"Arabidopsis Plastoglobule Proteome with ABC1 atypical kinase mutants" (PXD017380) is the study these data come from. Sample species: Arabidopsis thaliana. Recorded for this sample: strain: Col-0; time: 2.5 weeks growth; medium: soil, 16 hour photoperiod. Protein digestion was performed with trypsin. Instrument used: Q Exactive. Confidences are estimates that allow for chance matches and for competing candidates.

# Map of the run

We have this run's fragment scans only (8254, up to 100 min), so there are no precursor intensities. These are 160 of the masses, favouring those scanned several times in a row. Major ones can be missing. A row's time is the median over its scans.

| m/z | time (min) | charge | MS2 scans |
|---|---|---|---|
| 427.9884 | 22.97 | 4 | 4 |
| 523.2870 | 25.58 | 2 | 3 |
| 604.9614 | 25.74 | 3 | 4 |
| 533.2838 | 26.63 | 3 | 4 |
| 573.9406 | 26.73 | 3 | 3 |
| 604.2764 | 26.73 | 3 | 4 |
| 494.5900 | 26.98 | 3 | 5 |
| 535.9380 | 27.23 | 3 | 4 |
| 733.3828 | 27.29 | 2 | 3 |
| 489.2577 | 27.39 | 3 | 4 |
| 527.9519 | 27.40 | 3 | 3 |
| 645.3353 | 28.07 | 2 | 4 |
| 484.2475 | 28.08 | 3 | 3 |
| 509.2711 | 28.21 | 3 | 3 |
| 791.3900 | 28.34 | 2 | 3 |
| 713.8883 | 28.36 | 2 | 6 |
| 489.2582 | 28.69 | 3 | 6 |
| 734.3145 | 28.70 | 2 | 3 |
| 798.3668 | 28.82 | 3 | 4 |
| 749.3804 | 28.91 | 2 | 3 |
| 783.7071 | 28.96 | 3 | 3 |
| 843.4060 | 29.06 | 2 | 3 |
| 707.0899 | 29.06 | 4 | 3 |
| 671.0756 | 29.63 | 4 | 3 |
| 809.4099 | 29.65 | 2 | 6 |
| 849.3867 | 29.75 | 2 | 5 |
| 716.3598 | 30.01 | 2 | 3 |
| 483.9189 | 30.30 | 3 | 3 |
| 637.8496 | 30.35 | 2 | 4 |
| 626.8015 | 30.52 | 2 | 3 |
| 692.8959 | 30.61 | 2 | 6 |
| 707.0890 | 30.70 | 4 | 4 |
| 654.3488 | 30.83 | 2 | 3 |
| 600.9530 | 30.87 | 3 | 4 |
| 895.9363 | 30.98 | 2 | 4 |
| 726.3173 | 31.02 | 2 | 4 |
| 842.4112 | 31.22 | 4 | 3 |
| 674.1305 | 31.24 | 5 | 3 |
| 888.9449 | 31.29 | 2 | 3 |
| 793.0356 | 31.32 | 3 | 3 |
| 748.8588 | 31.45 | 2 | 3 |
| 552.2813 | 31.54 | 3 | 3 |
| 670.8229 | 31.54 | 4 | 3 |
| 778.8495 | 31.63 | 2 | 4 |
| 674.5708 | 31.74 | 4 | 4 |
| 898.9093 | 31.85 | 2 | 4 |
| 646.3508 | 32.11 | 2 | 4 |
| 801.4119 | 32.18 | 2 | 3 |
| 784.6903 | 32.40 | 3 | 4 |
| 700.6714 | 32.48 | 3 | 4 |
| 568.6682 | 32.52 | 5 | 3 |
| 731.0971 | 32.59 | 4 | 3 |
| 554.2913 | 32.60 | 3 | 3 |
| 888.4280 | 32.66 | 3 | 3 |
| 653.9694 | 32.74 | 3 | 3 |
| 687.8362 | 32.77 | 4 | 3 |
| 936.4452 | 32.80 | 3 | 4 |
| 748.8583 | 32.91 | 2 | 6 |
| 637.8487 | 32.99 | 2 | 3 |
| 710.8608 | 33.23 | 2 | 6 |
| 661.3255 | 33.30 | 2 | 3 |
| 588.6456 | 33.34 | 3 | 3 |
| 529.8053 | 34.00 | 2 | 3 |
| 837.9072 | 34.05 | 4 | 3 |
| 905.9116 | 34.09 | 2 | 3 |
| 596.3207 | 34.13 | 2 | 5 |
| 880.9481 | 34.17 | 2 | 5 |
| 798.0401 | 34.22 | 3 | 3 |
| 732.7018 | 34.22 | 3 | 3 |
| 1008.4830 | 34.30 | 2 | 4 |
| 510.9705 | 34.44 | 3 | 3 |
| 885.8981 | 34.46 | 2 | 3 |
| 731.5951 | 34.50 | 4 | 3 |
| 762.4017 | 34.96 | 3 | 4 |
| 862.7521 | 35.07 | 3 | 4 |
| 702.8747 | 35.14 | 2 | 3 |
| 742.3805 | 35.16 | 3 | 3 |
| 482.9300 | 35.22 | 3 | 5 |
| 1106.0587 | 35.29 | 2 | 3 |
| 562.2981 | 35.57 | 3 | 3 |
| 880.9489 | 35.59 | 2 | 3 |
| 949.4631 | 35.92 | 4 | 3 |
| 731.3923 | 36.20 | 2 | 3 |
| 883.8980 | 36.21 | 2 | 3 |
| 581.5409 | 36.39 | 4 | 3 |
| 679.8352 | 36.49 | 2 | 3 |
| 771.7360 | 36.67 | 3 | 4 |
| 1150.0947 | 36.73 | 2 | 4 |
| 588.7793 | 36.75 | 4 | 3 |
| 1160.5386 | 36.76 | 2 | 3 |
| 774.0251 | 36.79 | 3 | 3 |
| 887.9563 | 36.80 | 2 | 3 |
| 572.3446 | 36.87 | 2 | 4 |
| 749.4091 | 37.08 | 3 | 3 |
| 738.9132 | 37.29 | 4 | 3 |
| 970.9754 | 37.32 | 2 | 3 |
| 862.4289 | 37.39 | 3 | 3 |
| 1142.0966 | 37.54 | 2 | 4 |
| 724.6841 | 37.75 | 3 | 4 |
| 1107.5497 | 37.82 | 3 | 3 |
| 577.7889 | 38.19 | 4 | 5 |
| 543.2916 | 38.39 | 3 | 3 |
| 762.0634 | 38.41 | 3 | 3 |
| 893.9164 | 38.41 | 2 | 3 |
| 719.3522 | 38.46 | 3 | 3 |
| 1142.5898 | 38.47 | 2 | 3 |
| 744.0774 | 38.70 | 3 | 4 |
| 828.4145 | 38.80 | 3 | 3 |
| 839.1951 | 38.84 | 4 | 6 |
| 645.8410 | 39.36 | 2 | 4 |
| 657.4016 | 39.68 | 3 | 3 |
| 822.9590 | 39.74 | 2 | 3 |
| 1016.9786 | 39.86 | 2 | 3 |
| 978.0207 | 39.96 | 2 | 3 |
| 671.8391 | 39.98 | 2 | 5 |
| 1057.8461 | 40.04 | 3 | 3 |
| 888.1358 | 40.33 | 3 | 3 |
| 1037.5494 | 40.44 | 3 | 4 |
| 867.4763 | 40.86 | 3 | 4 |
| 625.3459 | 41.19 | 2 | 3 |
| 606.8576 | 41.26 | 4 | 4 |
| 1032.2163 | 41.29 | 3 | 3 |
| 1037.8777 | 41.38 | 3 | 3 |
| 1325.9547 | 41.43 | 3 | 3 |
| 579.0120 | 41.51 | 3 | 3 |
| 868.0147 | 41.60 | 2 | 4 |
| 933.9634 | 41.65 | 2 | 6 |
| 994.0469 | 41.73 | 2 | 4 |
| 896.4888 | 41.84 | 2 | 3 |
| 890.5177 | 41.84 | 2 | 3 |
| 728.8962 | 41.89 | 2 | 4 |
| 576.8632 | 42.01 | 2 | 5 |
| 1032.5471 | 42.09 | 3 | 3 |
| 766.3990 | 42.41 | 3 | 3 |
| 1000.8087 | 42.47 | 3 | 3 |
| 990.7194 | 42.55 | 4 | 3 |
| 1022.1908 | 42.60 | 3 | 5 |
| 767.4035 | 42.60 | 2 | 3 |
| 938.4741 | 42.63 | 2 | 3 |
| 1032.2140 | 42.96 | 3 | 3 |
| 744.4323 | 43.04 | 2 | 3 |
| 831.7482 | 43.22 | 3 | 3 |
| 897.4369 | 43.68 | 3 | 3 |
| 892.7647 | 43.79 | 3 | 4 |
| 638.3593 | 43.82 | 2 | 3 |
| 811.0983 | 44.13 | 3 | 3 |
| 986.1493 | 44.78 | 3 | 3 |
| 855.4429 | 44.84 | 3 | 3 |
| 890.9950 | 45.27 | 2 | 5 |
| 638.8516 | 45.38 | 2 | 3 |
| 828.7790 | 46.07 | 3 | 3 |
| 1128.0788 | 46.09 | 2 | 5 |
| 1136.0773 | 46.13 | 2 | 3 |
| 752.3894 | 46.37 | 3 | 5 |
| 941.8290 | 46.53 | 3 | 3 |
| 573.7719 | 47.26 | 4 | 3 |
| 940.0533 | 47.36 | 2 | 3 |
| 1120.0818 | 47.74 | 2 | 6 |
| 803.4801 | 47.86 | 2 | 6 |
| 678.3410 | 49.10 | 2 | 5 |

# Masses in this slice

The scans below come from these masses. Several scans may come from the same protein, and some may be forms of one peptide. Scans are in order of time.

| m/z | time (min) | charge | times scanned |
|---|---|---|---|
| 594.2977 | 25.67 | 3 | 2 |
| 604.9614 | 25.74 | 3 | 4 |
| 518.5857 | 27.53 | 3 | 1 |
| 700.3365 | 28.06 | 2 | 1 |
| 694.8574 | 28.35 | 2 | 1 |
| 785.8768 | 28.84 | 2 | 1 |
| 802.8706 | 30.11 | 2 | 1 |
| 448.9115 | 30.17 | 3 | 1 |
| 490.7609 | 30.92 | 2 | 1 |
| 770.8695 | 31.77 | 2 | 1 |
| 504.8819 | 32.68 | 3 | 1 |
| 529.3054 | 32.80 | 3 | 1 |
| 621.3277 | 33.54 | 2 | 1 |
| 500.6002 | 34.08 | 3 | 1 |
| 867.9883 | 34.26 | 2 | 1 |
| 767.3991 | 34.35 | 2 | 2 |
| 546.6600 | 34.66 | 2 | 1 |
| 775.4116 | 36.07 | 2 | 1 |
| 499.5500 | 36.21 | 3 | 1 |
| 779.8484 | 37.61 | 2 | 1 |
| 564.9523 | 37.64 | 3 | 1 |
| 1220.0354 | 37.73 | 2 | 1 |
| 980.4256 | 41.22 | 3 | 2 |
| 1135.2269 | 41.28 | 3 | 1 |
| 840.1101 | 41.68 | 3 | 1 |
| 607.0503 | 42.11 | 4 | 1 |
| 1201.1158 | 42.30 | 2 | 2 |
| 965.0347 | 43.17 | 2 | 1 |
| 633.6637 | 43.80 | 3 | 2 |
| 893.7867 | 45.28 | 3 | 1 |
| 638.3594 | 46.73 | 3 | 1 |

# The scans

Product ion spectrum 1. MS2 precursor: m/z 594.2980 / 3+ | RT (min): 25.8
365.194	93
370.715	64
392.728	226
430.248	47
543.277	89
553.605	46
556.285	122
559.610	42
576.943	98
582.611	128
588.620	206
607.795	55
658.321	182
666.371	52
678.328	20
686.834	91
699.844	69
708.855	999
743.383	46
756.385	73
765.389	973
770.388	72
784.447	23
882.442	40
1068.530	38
Plausible peptides:
* NHITTEWDTPRPSAR: very strong, 99%
Protein: (S)-2-hydroxy-acid oxidase (AT9943_LOCUS11023, A0A7G2EKV9)
What each peak is: 365.19 -> b(3); 392.73 -> y(7)++; 430.25 -> y(4); 543.28 -> y(9)++; 556.29 -> y(14)+++; 588.62 -> prec-NH3+++; 607.80 -> y(10)++; 658.32 -> y(11)++; 666.37 -> y(6)-NH3; 678.33 -> b(6)-H2O; 699.84 -> y(12)-H2O++; 708.86 -> y(12)++; 756.39 -> y(13)-H2O++; 765.39 -> y(13)++; 784.45 -> y(7); 882.44 -> y(8)-NH3; 1068.53 -> y(9)-NH3

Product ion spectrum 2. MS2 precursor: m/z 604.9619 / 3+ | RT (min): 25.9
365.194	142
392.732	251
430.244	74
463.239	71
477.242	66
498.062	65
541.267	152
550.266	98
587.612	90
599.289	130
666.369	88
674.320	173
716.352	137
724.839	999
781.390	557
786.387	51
Plausible peptides:
* NHITTEW(+31.99)DTPRPSAR: very weak, 35%
Protein: (S)-2-hydroxy-acid oxidase (AT9943_LOCUS11023, A0A7G2EKV9), if the peptide is right
What each peak is: 365.19 -> b(3); 392.73 -> y(7)++; 430.24 -> y(4); 550.27 -> b(5)-NH3; 599.29 -> prec-NH3+++; 666.37 -> y(6)-NH3; 674.32 -> y(11)++; 724.84 -> y(12)++; 781.39 -> y(13)++

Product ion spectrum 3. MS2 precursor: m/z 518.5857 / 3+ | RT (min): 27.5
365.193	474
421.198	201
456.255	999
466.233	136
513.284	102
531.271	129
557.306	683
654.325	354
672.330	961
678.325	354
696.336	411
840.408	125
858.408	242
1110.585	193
Plausible peptides:
* NHITTEWDTPRPS: very strong, 99%
Protein: (S)-2-hydroxy-acid oxidase (AT9943_LOCUS11023, A0A7G2EKV9)
What each peak is: 365.19 -> b(3); 421.20 -> y(7)-NH3++; 456.26 -> y(4); 557.31 -> y(5); 654.33 -> y(6)-H2O; 672.33 -> y(6); 678.33 -> b(6)-H2O; 696.34 -> b(6); 840.41 -> y(7)-H2O; 858.41 -> y(7)

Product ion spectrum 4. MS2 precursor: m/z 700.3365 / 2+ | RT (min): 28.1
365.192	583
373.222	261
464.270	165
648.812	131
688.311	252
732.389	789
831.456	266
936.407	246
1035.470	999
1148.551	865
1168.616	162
Plausible peptides:
* NHIVTEW(+31.99)DTPR: very weak, 35%
Protein: (S)-2-hydroxy-acid oxidase (AT9943_LOCUS11023, A0A7G2EKV9), if the peptide is right
What each peak is: 365.19 -> b(3); 373.22 -> y(3); 464.27 -> b(4); 688.31 -> y(5)-H2O; 936.41 -> y(7); 1035.47 -> y(8); 1148.55 -> y(9)

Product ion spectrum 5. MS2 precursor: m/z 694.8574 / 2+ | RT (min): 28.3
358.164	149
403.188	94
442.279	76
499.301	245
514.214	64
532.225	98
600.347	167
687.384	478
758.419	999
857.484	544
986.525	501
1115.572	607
Plausible peptides:
* SSVEEVASTGPGIR: very strong, 99%
Protein: (S)-2-hydroxy-acid oxidase (AT9943_LOCUS11023, A0A7G2EKV9) (or a close relative)
What each peak is: 358.16 -> internal VEE; 403.19 -> b(4); 442.28 -> y(4); 499.30 -> y(5); 514.21 -> b(5)-H2O; 532.23 -> b(5); 600.35 -> y(6); 687.38 -> y(7); 758.42 -> y(8); 857.48 -> y(9); 986.53 -> y(10); 1115.57 -> y(11)

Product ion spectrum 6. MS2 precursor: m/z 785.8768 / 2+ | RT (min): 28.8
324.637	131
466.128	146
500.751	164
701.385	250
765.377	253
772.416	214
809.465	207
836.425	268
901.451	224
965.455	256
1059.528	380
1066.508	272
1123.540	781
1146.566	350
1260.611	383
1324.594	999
Plausible peptides:
* FVNSGTEAC(+57.02)M(+15.99)GVLR(+14.02): very weak, 35%
Protein: Glutamate-1-semialdehyde 2,1-aminomutase 1, chloroplastic (GSA1, P42799) (or a close relative), if the peptide is right
What each peak is: 765.38 -> y(6); 772.42 -> y(7)-CH4SO; 836.43 -> y(7); 965.46 -> y(8); 1059.53 -> y(10)-CH4SO; 1066.51 -> y(9); 1123.54 -> y(10); 1146.57 -> y(11)-CH4SO; 1260.61 -> y(12)-CH4SO; 1324.59 -> y(12)

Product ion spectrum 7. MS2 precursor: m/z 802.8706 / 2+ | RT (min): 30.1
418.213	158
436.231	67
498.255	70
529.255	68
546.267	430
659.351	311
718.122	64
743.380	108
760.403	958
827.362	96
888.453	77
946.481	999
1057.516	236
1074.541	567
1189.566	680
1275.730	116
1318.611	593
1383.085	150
Plausible peptides:
* ASGAEDQWTLQENR: very strong, 99%
Protein: (S)-2-hydroxy-acid oxidase (AT9943_LOCUS11023, A0A7G2EKV9) (or a close relative)
What each peak is: 529.26 -> y(8)-NH3++; 546.27 -> y(4); 659.35 -> y(5); 743.38 -> y(6)-NH3; 760.40 -> y(6); 946.48 -> y(7); 1057.52 -> y(8)-NH3; 1074.54 -> y(8); 1189.57 -> y(9); 1318.61 -> y(10)

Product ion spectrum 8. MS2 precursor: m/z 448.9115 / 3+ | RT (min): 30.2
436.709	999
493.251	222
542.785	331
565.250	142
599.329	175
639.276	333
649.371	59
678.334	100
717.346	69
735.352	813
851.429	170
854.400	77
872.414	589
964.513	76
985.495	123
Plausible peptides:
* FIVIHGIESDSK: very strong, 99%
Protein: Photosynthetic NDH subunit of subcomplex B 1, chloroplastic (PNSB1, Q9S9N6)
What each peak is: 436.71 -> y(8)++; 493.25 -> y(9)++; 542.79 -> y(10)++; 565.25 -> y(5); 599.33 -> y(11)++; 678.33 -> y(6); 717.35 -> y(7)-H2O; 735.35 -> y(7); 854.40 -> y(8)-H2O; 872.41 -> y(8); 985.50 -> y(9)

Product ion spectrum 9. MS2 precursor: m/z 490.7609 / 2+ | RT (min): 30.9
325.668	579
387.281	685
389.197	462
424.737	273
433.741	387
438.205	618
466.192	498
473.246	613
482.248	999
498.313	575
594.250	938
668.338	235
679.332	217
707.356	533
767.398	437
Plausible peptides:
* NVVEQLVR plus an aluminium ion in place of three protons (+23.958 Da), site not determined: strong, 90%
Protein: (S)-2-hydroxy-acid oxidase (AT9943_LOCUS11023, A0A7G2EKV9)
What each peak is: 325.67 -> y(5)-H2O++; 387.28 -> y(3); 424.74 -> y(7)-H2O++; 433.74 -> y(7)++; 466.19 -> b(4); 482.25 -> prec-NH3++; 498.31 -> y(4)-NH3; 594.25 -> b(5); 668.34 -> y(5); 767.40 -> y(6)

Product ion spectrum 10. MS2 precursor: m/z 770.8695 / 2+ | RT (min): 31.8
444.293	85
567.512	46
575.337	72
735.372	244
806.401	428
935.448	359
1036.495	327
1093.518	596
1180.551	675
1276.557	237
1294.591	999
Plausible peptides:
* FVNSGTEAC(+57.02)MGVLR: very strong, 99%
Protein: Glutamate-1-semialdehyde 2,1-aminomutase 1, chloroplastic (GSA1, P42799) (or a close relative)
What each peak is: 444.29 -> y(4); 575.34 -> y(5); 735.37 -> y(6); 806.40 -> y(7); 935.45 -> y(8); 1036.50 -> y(9); 1093.52 -> y(10); 1180.55 -> y(11); 1294.59 -> y(12)

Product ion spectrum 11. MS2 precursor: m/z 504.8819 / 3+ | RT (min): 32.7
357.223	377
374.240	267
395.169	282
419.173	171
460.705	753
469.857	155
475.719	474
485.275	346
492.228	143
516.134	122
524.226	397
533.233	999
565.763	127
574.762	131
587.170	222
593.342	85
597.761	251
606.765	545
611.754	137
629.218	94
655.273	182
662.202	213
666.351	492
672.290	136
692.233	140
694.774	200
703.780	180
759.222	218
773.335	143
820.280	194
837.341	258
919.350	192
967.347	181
Plausible peptides:
* ANDFDLM(+15.99)YEQVK with an aluminium ion in place of three protons (+23.958 Da); the site is not settled: weak, 40%
Protein: Phosphoribulokinase, chloroplastic (At1g32060, P25697), if the peptide is right
What each peak is: 374.24 -> y(3); 419.17 -> y(6)++; 475.72 -> y(7)++; 524.23 -> y(8)-H2O++; 533.23 -> y(8)++; 574.76 -> y(9)-CH4SO++; 597.76 -> y(9)-H2O++; 606.77 -> y(9)++; 655.27 -> y(10)-H2O++; 672.29 -> y(5)-H2O; 837.34 -> y(6)

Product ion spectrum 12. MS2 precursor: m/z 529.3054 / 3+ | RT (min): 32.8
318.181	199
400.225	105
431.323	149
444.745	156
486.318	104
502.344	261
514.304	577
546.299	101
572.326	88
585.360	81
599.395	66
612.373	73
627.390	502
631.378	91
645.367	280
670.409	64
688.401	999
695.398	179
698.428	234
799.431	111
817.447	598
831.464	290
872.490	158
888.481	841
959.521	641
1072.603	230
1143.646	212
Plausible peptides:
* PVVFALAAEGEAGVKK: very strong, 99%
Protein: (S)-2-hydroxy-acid oxidase (AT9943_LOCUS11023, A0A7G2EKV9)
What each peak is: 318.18 -> internal VFA; 400.23 -> y(8)-H2O++; 444.75 -> y(9)++; 502.34 -> y(5); 514.30 -> b(5); 572.33 -> y(12)++; 599.40 -> a(6); 627.39 -> b(6); 631.38 -> y(6); 688.40 -> y(7); 695.40 -> y(14)++; 698.43 -> b(7); 799.43 -> y(8)-H2O; 817.45 -> y(8); 888.48 -> y(9); 959.52 -> y(10); 1072.60 -> y(11); 1143.65 -> y(12)

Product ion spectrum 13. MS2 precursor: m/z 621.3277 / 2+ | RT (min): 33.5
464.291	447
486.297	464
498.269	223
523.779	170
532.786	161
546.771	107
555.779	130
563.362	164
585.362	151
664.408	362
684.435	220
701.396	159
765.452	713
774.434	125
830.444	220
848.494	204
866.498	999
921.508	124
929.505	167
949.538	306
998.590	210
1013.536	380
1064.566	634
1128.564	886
Plausible peptides:
* IDM(+15.99)TTTVLGFK: very strong, 99%
Protein: (S)-2-hydroxy-acid oxidase (AT9943_LOCUS11023, A0A7G2EKV9)
What each peak is: 464.29 -> y(4); 498.27 -> y(9)-H2O++; 555.78 -> y(10)-H2O++; 563.36 -> y(5); 664.41 -> y(6); 765.45 -> y(7); 848.49 -> y(8)-H2O; 866.50 -> y(8); 949.54 -> y(9)-CH4SO; 1013.54 -> y(9); 1064.57 -> y(10)-CH4SO; 1128.56 -> y(10)

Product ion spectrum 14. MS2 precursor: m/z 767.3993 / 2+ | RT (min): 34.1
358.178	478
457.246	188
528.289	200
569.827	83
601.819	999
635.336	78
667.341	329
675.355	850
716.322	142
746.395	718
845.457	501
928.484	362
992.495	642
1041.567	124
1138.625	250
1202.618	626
Plausible peptides:
* ISMPIM(+15.99)VAPTAMQK: strong, 90%
Protein: (S)-2-hydroxy-acid oxidase (AT9943_LOCUS11023, A0A7G2EKV9)
What each peak is: 358.18 -> internal PIM(+15.99); 528.29 -> internal PIM(+15.99)VA; 601.82 -> y(11)++; 667.34 -> y(12)++; 675.36 -> y(6); 746.40 -> y(7); 845.46 -> y(8); 992.50 -> y(9); 1202.62 -> y(11)

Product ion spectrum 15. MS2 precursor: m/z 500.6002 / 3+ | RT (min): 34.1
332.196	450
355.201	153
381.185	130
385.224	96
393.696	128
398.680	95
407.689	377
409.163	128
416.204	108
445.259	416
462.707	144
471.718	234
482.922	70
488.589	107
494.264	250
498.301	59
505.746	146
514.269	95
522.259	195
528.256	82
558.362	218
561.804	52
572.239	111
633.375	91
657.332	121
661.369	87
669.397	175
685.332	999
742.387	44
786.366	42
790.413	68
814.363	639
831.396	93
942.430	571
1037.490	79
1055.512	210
Plausible peptides:
* IRDLYEQLIANK with an aluminium ion in place of three protons (+23.958 Da); the site is not settled: strong, 90%
Protein: Phosphoribulokinase, chloroplastic (At1g32060, P25697)
What each peak is: 332.20 -> y(3); 385.22 -> b(3); 398.68 -> b(6)-H2O++; 407.69 -> b(6)++; 462.71 -> b(7)-H2O++; 471.72 -> b(7)++; 498.30 -> b(4); 528.26 -> b(8)++; 558.36 -> y(5); 633.38 -> a(5); 661.37 -> b(5); 669.40 -> y(6)-NH3; 685.33 -> y(11)-NH3++; 814.36 -> b(6); 942.43 -> b(7); 1037.49 -> b(8)-H2O; 1055.51 -> b(8)

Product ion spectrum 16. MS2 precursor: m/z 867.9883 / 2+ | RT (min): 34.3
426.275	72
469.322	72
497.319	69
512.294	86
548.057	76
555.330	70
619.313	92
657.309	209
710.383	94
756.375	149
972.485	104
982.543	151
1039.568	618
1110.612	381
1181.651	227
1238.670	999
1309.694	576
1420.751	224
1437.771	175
Plausible peptides:
* IAIQAGAAGIIVSNH(+15.99)GAR: moderate, 70%
Protein: (S)-2-hydroxy-acid oxidase (AT9943_LOCUS11023, A0A7G2EKV9) (or a close relative), if the peptide is right
What each peak is: 426.28 -> b(4); 497.32 -> b(5); 657.31 -> y(6); 710.38 -> y(15)-H2O++; 756.38 -> y(7); 982.54 -> y(9); 1039.57 -> y(10); 1110.61 -> y(11); 1181.65 -> y(12); 1238.67 -> y(13); 1309.69 -> y(14); 1420.75 -> y(15)-NH3; 1437.77 -> y(15)

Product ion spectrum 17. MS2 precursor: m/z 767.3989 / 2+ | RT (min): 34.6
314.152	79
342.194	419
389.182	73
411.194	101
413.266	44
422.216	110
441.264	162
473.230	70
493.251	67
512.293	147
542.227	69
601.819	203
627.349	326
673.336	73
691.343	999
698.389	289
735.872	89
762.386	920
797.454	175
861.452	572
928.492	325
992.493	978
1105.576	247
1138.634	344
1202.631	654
The same precursor as scan 14. A modification may sit on another residue here, which would move the fragments between the two sites. Shared peaks include scan 14's y(9), y(11) and y(11)++.
Plausible peptides:
* ISMPIMVAPTAM(+15.99)QK: very strong, 99%
Protein: (S)-2-hydroxy-acid oxidase (AT9943_LOCUS11023, A0A7G2EKV9)
What each peak is: 314.15 -> b(3)-H2O; 473.23 -> internal MPIM; 493.25 -> y(4); 512.29 -> internal PIMVA; 601.82 -> y(11)++; 627.35 -> y(6)-CH4SO; 673.34 -> b(6); 691.34 -> y(6); 698.39 -> y(7)-CH4SO; 762.39 -> y(7); 797.45 -> y(8)-CH4SO; 861.45 -> y(8); 928.49 -> y(9)-CH4SO; 992.49 -> y(9); 1105.58 -> y(10); 1138.63 -> y(11)-CH4SO; 1202.63 -> y(11)

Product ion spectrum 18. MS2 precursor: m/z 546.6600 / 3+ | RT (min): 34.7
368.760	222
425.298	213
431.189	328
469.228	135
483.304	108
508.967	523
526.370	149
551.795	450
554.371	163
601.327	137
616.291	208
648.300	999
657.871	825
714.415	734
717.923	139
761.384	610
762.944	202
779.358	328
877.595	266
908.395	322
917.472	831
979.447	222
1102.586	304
Plausible peptides:
* LPILVK(+57.02)GVLTGEDAR: moderate, 75%
Protein: (S)-2-hydroxy-acid oxidase (AT9943_LOCUS11023, A0A7G2EKV9), if the peptide is right
What each peak is: 508.97 -> y(14)+++; 551.80 -> y(10)++; 601.33 -> y(11)++; 648.30 -> y(6); 657.87 -> y(12)++; 714.42 -> y(13)++; 761.38 -> y(7); 762.94 -> y(14)++; 877.60 -> b(8); 917.47 -> y(9); 1102.59 -> y(10)

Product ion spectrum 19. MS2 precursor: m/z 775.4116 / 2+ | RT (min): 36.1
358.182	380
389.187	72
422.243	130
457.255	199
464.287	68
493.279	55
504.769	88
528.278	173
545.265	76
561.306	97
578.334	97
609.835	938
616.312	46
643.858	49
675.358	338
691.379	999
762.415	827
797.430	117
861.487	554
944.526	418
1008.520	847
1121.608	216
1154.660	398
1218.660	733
Plausible peptides:
* ISMPIM(+15.99)VAPTAFQK: very strong, 99%
Protein: (S)-2-hydroxy-acid oxidase (AT9943_LOCUS11023, A0A7G2EKV9)
What each peak is: 358.18 -> internal PIM(+15.99); 422.24 -> y(3); 493.28 -> y(4); 504.77 -> y(9)++; 561.31 -> y(10)++; 609.84 -> y(11)++; 675.36 -> y(12)++; 691.38 -> y(6); 762.42 -> y(7); 861.49 -> y(8); 944.53 -> y(9)-CH4SO; 1008.52 -> y(9); 1121.61 -> y(10); 1154.66 -> y(11)-CH4SO; 1218.66 -> y(11)

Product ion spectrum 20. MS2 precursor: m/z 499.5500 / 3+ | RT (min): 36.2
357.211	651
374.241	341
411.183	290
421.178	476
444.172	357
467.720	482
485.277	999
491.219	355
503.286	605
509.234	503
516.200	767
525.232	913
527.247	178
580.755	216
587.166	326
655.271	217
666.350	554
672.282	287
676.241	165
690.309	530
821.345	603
Plausible peptides:
* ANDFDLMYEQVK + an aluminium ion in place of three protons (+23.958 Da) (site open): strong, 90%
Protein: Phosphoribulokinase, chloroplastic (At1g32060, P25697)
What each peak is: 357.21 -> y(3)-NH3; 374.24 -> y(3); 411.18 -> y(6)++; 467.72 -> y(7)++; 491.22 -> internal DFDL; 509.23 -> y(4)-H2O; 525.23 -> y(8)++; 527.25 -> y(4); 672.28 -> y(5)-H2O; 690.31 -> y(5); 821.35 -> y(6)

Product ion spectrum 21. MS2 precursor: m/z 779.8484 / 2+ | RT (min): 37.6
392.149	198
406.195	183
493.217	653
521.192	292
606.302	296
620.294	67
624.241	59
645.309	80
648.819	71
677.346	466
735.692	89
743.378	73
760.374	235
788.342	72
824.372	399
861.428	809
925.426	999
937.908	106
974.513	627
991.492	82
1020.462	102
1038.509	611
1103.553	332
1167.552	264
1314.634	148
Plausible peptides:
* DEFELTM(+15.99)ALSGC(+57.02)R(+14.02): strong, 85%
Protein: (S)-2-hydroxy-acid oxidase (AT9943_LOCUS11023, A0A7G2EKV9) (or a close relative)
What each peak is: 392.15 -> b(3); 493.22 -> y(4); 521.19 -> b(4); 606.30 -> y(5); 648.82 -> y(11)-H2O++; 677.35 -> y(6); 760.37 -> y(7)-CH4SO; 824.37 -> y(7); 861.43 -> y(8)-CH4SO; 925.43 -> y(8); 974.51 -> y(9)-CH4SO; 1038.51 -> y(9); 1103.55 -> y(10)-CH4SO; 1167.55 -> y(10); 1314.63 -> y(11)

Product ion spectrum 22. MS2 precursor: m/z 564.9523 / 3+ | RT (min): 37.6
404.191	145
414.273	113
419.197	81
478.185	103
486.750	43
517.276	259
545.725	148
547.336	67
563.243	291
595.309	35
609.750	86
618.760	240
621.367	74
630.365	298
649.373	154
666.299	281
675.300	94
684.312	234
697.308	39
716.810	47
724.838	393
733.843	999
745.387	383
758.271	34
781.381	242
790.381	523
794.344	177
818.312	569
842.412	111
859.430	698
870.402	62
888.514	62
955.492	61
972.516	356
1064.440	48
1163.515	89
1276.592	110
Plausible peptides:
* ILVIEGLHPMFDER plus an aluminium ion in place of three protons (+23.958 Da), site not determined: weak, 40%
Protein: Phosphoribulokinase, chloroplastic (At1g32060, P25697), if the peptide is right
What each peak is: 478.19 -> y(7)++; 563.24 -> y(9)++; 618.76 -> y(10)-H2O++; 675.30 -> y(11)-H2O++; 684.31 -> y(11)++; 724.84 -> y(12)-H2O++; 733.84 -> y(12)++; 781.38 -> y(13)-H2O++; 790.38 -> y(13)++; 818.31 -> y(6)

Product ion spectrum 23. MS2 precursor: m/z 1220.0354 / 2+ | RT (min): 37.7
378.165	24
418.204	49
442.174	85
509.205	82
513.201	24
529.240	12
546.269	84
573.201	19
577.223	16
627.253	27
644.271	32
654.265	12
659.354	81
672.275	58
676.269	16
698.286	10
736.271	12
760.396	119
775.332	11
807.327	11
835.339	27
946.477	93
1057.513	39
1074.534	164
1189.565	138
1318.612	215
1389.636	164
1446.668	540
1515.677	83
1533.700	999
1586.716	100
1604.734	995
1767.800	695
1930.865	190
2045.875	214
Against scan 7, the neutral mass is about 834.33 Da heavier. The peaks in common include that scan's y(4), y(5), y(6), y(7), y(8), y(9) and y(10).
Plausible peptides:
* MVYDYYASGAEDQWTLQENR: very strong, 99%
Protein: (S)-2-hydroxy-acid oxidase (AT9943_LOCUS11023, A0A7G2EKV9) (or a close relative)
What each peak is: 378.17 -> internal VYD; 418.20 -> y(3); 509.21 -> b(4); 513.20 -> internal DYYA; 529.24 -> y(4)-NH3; 546.27 -> y(4); 654.27 -> b(5)-H2O; 659.35 -> y(5); 672.28 -> b(5); 760.40 -> y(6); 835.34 -> b(6); 946.48 -> y(7); 1057.51 -> y(8)-NH3; 1074.53 -> y(8); 1189.57 -> y(9); 1318.61 -> y(10); 1389.64 -> y(11); 1446.67 -> y(12); 1515.68 -> y(13)-H2O; 1533.70 -> y(13); 1586.72 -> y(14)-H2O; 1604.73 -> y(14); 1767.80 -> y(15); 1930.87 -> y(16); 2045.88 -> y(17)

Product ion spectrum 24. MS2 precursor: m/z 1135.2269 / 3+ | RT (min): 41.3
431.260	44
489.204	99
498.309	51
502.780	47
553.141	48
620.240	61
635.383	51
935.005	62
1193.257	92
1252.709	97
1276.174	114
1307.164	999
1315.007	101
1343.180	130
Plausible peptides:
* DIMEMVAPAGPM(+15.99)YQAGTLSGNPLAMTAGIHTLK picked at isotope +1: very weak, 35%
* DIMEMVAPAGPMYQAGTLSGNPLAM(+15.99)TAGIHTLK picked at isotope +1: very weak, 10%
* DIMEMVAPAGP(+15.99)MYQAGTLSGNPLAMTAGIHTLK picked at isotope +1: very weak, 5%
* DIMEMVAP(+15.99)AGPMYQAGTLSGNPLAMTAGIHTLK picked at isotope +1: very weak, 5%
The doubt is over which residue is modified.
Protein: Glutamate-1-semialdehyde 2,1-aminomutase 1, chloroplastic (GSA1, P42799) (or a close relative), if the peptide is right
What each peak is (first sequence): 489.20 -> b(4); 498.31 -> y(4); 620.24 -> b(5); 1252.71 -> y(12); 1307.16 -> y(26)++

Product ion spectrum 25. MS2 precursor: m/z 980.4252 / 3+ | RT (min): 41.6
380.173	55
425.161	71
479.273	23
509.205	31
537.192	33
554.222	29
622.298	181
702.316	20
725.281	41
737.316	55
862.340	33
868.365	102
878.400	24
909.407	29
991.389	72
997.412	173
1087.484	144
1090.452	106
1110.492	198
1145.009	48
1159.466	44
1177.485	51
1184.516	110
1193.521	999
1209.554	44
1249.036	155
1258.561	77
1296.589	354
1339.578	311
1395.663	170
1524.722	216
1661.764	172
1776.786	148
Plausible peptides:
* FNYEPDSYFDHEVSVLEMDGQFDR: very strong, 99%
Protein: Phosphoribulokinase, chloroplastic (At1g32060, P25697)
What each peak is: 537.19 -> b(4)-NH3; 554.22 -> b(4); 622.30 -> y(5); 725.28 -> internal PDSYFD; 737.32 -> y(6); 868.37 -> y(7); 997.41 -> y(8); 1087.48 -> y(18)++; 1110.49 -> y(9); 1145.01 -> y(19)++; 1159.47 -> b(19)++; 1184.52 -> y(20)-H2O++; 1193.52 -> y(20)++; 1209.55 -> y(10); 1249.04 -> y(21)-H2O++; 1296.59 -> y(11); 1339.58 -> y(22)++; 1395.66 -> y(12); 1524.72 -> y(13); 1661.76 -> y(14); 1776.79 -> y(15)

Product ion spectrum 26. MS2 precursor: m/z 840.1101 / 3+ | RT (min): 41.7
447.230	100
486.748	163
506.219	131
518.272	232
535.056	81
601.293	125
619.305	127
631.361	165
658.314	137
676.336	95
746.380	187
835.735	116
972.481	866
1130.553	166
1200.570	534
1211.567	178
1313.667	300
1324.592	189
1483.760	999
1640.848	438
Plausible peptides:
* FLTGAEFIGVGLLNNPEDIAYHK: strong, 90%
Protein: Protein STRICTOSIDINE SYNTHASE-LIKE 4 (SSL4, Q9SD07)
What each peak is: 447.23 -> y(3); 486.75 -> y(8)++; 518.27 -> y(4); 601.29 -> b(6)-H2O; 619.31 -> b(6); 631.36 -> y(5); 746.38 -> y(6); 972.48 -> y(8); 1200.57 -> y(10); 1313.67 -> y(11); 1483.76 -> y(13)

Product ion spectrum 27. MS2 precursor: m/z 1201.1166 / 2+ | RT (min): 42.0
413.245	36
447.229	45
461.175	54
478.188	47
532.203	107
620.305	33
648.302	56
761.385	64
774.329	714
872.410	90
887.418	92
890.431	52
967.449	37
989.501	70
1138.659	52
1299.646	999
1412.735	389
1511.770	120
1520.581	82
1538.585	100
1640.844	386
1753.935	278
Plausible peptides:
* QYADAVIEVLPTTLIPDDNEGK: strong, 90%
Protein: Phosphoribulokinase, chloroplastic (At1g32060, P25697)
What each peak is: 461.18 -> b(4)-NH3; 532.20 -> b(5)-NH3; 620.31 -> a(6); 648.30 -> b(6); 761.39 -> b(7); 774.33 -> y(7); 872.41 -> b(8)-H2O; 887.42 -> y(8); 890.43 -> b(8); 989.50 -> b(9); 1299.65 -> y(12); 1412.74 -> y(13); 1640.84 -> y(15); 1753.94 -> y(16)

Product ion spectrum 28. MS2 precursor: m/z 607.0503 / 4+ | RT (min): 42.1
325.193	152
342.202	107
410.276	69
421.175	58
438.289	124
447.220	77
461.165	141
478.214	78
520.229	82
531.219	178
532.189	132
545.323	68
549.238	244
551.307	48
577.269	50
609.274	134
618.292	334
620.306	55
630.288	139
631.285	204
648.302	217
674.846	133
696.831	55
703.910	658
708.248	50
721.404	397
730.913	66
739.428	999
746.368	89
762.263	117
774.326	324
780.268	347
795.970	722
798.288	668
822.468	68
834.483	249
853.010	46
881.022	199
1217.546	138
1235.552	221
Plausible peptides:
* QYADAVIEVLPTTLIPDDNEGK + an aluminium ion in place of three protons (+23.958 Da) (site open): weak, 40%
Protein: Phosphoribulokinase, chloroplastic (At1g32060, P25697), if the peptide is right
What each peak is: 342.20 -> internal VIE; 447.22 -> y(4); 461.17 -> b(4)-NH3; 531.22 -> b(5)-H2O; 549.24 -> b(5); 620.31 -> a(6); 630.29 -> b(6)-H2O; 648.30 -> b(6); 780.27 -> y(7)-H2O; 798.29 -> y(7)

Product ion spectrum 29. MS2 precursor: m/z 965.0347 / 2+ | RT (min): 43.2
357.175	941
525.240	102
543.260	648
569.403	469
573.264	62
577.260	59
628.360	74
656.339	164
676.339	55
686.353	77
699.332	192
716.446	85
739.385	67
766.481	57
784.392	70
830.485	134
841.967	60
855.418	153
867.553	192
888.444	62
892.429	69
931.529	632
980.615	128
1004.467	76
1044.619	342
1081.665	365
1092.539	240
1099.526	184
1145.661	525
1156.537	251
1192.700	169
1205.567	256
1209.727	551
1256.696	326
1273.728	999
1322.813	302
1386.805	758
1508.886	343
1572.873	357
Plausible peptides:
* DIQWLQTITNM(+15.99)PILVK: very strong, 99%
Protein: (S)-2-hydroxy-acid oxidase (AT9943_LOCUS11023, A0A7G2EKV9)
What each peak is: 357.18 -> b(3); 525.24 -> b(4)-H2O; 543.26 -> b(4); 569.40 -> y(5); 628.36 -> y(11)-H2O++; 656.34 -> b(5); 716.45 -> y(6); 766.48 -> y(7)-CH4SO; 784.39 -> b(6); 830.49 -> y(7); 841.97 -> y(14)-H2O++; 931.53 -> y(8); 980.62 -> y(9)-CH4SO; 1044.62 -> y(9); 1081.67 -> y(10)-CH4SO; 1145.66 -> y(10); 1209.73 -> y(11)-CH4SO; 1256.70 -> y(11)-NH3; 1273.73 -> y(11); 1322.81 -> y(12)-CH4SO; 1386.81 -> y(12); 1508.89 -> y(13)-CH4SO; 1572.87 -> y(13)

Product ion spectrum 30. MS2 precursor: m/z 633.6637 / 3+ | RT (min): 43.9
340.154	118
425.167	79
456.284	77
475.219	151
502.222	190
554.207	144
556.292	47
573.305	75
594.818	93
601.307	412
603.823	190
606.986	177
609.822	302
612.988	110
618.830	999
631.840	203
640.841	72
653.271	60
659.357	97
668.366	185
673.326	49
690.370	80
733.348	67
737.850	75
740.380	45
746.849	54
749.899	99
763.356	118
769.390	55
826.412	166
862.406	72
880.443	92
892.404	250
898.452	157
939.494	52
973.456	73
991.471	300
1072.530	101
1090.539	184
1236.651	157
Plausible peptides:
* QLDYVPATISALEEVVK, carrying an aluminium ion in place of three protons (+23.958 Da) at an undetermined site: weak, 40%
Protein: (S)-2-hydroxy-acid oxidase (AT9943_LOCUS11023, A0A7G2EKV9) (or a close relative), if the peptide is right
What each peak is: 340.15 -> b(3)-NH3; 456.28 -> y(4)-H2O; 475.22 -> internal DYVP; 502.22 -> b(4)-H2O; 601.31 -> b(5)-H2O; 631.84 -> y(12)-H2O++; 640.84 -> y(12)++; 690.37 -> y(13)++; 740.38 -> y(6); 769.39 -> b(7)-H2O; 880.44 -> y(8)-H2O; 898.45 -> y(8)

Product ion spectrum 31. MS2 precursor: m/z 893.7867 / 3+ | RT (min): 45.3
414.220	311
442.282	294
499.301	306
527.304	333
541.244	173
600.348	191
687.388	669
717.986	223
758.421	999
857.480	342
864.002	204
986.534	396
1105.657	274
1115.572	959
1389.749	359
Compared with scan 5, this peptide measures about 1290.64 Da heavier. Shared peaks include that scan's y(4), y(5), y(6), y(7), y(8), y(9), y(10) and y(11).
Plausible peptides:
* AAGTIMTLSSWATSSVEEVASTGPGIR: strong, 90%
Protein: (S)-2-hydroxy-acid oxidase (AT9943_LOCUS11023, A0A7G2EKV9) (or a close relative)
What each peak is: 442.28 -> y(4); 499.30 -> y(5); 600.35 -> y(6); 687.39 -> y(7); 758.42 -> y(8); 857.48 -> y(9); 986.53 -> y(10); 1115.57 -> y(11)

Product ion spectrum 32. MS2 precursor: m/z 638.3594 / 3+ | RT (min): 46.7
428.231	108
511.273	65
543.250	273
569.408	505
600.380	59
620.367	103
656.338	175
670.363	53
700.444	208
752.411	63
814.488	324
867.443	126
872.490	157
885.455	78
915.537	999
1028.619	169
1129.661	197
Relative to scan 29, the neutral mass is about 16.00 Da lighter. Shared peaks include that scan's b(4), b(5) and y(5). Moved by the same mass: scan 29's y(6) to 700.44, y(7) to 814.49, y(8) to 915.54, y(9) to 1028.62, y(10) to 1129.66.
Plausible peptides:
* DIQWLQTITNMPILVK: very strong, 99%
Protein: (S)-2-hydroxy-acid oxidase (AT9943_LOCUS11023, A0A7G2EKV9)
What each peak is: 428.23 -> internal IQW; 543.25 -> b(4); 569.41 -> y(5); 620.37 -> y(11)-H2O++; 656.34 -> b(5); 700.44 -> y(6); 814.49 -> y(7); 867.44 -> b(7)-H2O; 885.46 -> b(7); 915.54 -> y(8); 1028.62 -> y(9); 1129.66 -> y(10)

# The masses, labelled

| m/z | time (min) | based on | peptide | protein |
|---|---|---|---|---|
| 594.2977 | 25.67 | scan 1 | NHITTEWDTPRPSAR | (S)-2-hydroxy-acid oxidase (A0A7G2EKV9) |
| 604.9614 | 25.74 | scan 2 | NHITTEW(+31.99)DTPRPSAR (only a guess) | (S)-2-hydroxy-acid oxidase (A0A7G2EKV9), if the peptide is right |
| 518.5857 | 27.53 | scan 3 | NHITTEWDTPRPS | (S)-2-hydroxy-acid oxidase (A0A7G2EKV9) |
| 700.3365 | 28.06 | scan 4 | NHIVTEW(+31.99)DTPR (only a guess) | (S)-2-hydroxy-acid oxidase (A0A7G2EKV9), if the peptide is right |
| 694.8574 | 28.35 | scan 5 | SSVEEVASTGPGIR | (S)-2-hydroxy-acid oxidase (A0A7G2EKV9) (or a close relative) |
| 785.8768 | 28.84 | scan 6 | FVNSGTEAC(+57.02)M(+15.99)GVLR(+14.02) (only a guess) | GSA1 (or a close relative), if the peptide is right |
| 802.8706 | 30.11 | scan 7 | ASGAEDQWTLQENR | (S)-2-hydroxy-acid oxidase (A0A7G2EKV9) (or a close relative) |
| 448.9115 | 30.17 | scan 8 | FIVIHGIESDSK | PNSB1 |
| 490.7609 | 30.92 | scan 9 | NVVEQLVR plus an aluminium ion in place of three protons (+23.958 Da), site not determined | (S)-2-hydroxy-acid oxidase (A0A7G2EKV9) |
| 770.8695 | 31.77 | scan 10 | FVNSGTEAC(+57.02)MGVLR | GSA1 (or a close relative) |
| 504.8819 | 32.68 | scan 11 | ANDFDLM(+15.99)YEQVK + an aluminium ion in place of three protons (+23.958 Da) (site open) (only a guess) | At1g32060, if the peptide is right |
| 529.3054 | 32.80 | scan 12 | PVVFALAAEGEAGVKK | (S)-2-hydroxy-acid oxidase (A0A7G2EKV9) |
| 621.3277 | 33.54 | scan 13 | IDM(+15.99)TTTVLGFK | (S)-2-hydroxy-acid oxidase (A0A7G2EKV9) |
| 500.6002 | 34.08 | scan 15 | IRDLYEQLIANK + an aluminium ion in place of three protons (+23.958 Da) (site open) | At1g32060 |
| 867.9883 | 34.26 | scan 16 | IAIQAGAAGIIVSNH(+15.99)GAR (uncertain) | (S)-2-hydroxy-acid oxidase (A0A7G2EKV9) (or a close relative), if the peptide is right |
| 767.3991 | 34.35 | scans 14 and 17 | ISMPIMVAPTAM(+15.99)QK | (S)-2-hydroxy-acid oxidase (A0A7G2EKV9) |
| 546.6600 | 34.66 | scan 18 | LPILVK(+57.02)GVLTGEDAR (uncertain) | (S)-2-hydroxy-acid oxidase (A0A7G2EKV9), if the peptide is right |
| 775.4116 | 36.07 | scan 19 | ISMPIM(+15.99)VAPTAFQK | (S)-2-hydroxy-acid oxidase (A0A7G2EKV9) |
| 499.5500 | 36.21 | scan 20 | ANDFDLMYEQVK and an aluminium ion in place of three protons (+23.958 Da), position not fixed by the fragments | At1g32060 |
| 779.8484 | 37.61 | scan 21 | DEFELTM(+15.99)ALSGC(+57.02)R(+14.02) | (S)-2-hydroxy-acid oxidase (A0A7G2EKV9) (or a close relative) |
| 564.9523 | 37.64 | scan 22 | ILVIEGLHPMFDER with an aluminium ion in place of three protons (+23.958 Da); the site is not settled (only a guess) | At1g32060, if the peptide is right |
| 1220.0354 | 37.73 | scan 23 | MVYDYYASGAEDQWTLQENR | (S)-2-hydroxy-acid oxidase (A0A7G2EKV9) (or a close relative) |
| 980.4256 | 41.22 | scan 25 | FNYEPDSYFDHEVSVLEMDGQFDR | At1g32060 |
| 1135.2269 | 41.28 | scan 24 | DIMEMVAPAGPM(+15.99)YQAGTLSGNPLAMTAGIHTLK picked at isotope +1 (only a guess) | GSA1 (or a close relative), if the peptide is right |
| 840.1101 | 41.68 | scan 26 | FLTGAEFIGVGLLNNPEDIAYHK | SSL4 |
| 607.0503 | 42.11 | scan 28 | QYADAVIEVLPTTLIPDDNEGK, carrying an aluminium ion in place of three protons (+23.958 Da) at an undetermined site (only a guess) | At1g32060, if the peptide is right |
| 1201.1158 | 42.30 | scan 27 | QYADAVIEVLPTTLIPDDNEGK | At1g32060 |
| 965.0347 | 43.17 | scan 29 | DIQWLQTITNM(+15.99)PILVK | (S)-2-hydroxy-acid oxidase (A0A7G2EKV9) |
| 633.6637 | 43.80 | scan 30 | QLDYVPATISALEEVVK plus an aluminium ion in place of three protons (+23.958 Da), site not determined (only a guess) | (S)-2-hydroxy-acid oxidase (A0A7G2EKV9) (or a close relative), if the peptide is right |
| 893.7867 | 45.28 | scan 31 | AAGTIMTLSSWATSSVEEVASTGPGIR | (S)-2-hydroxy-acid oxidase (A0A7G2EKV9) (or a close relative) |
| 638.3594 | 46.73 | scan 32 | DIQWLQTITNMPILVK | (S)-2-hydroxy-acid oxidase (A0A7G2EKV9) |

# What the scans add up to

- Scans 1, 3, 5, 7, 9, 12, 13, 14, 17, 19, 21, 23, 29, 31 and 32: 13 peptides of (S)-2-hydroxy-acid oxidase (AT9943_LOCUS11023, A0A7G2EKV9). These scans cover residues 20-39, 69-82, 98-124, 215-230, 310-325, 332-344, 435-459, 512-519 and 729-743 of its 744 residues. 5 of the peptides could also come from a close relative. Scans 2, 4, 16, 18 and 30 may belong here too.
- Scans 15, 20, 25 and 27: 4 peptides of Phosphoribulokinase, chloroplastic (At1g32060, P25697). These scans cover residues 124-135, 236-257, 302-325 and 375-386 of its 395 residues. Scans 11, 22 and 28 may belong here too.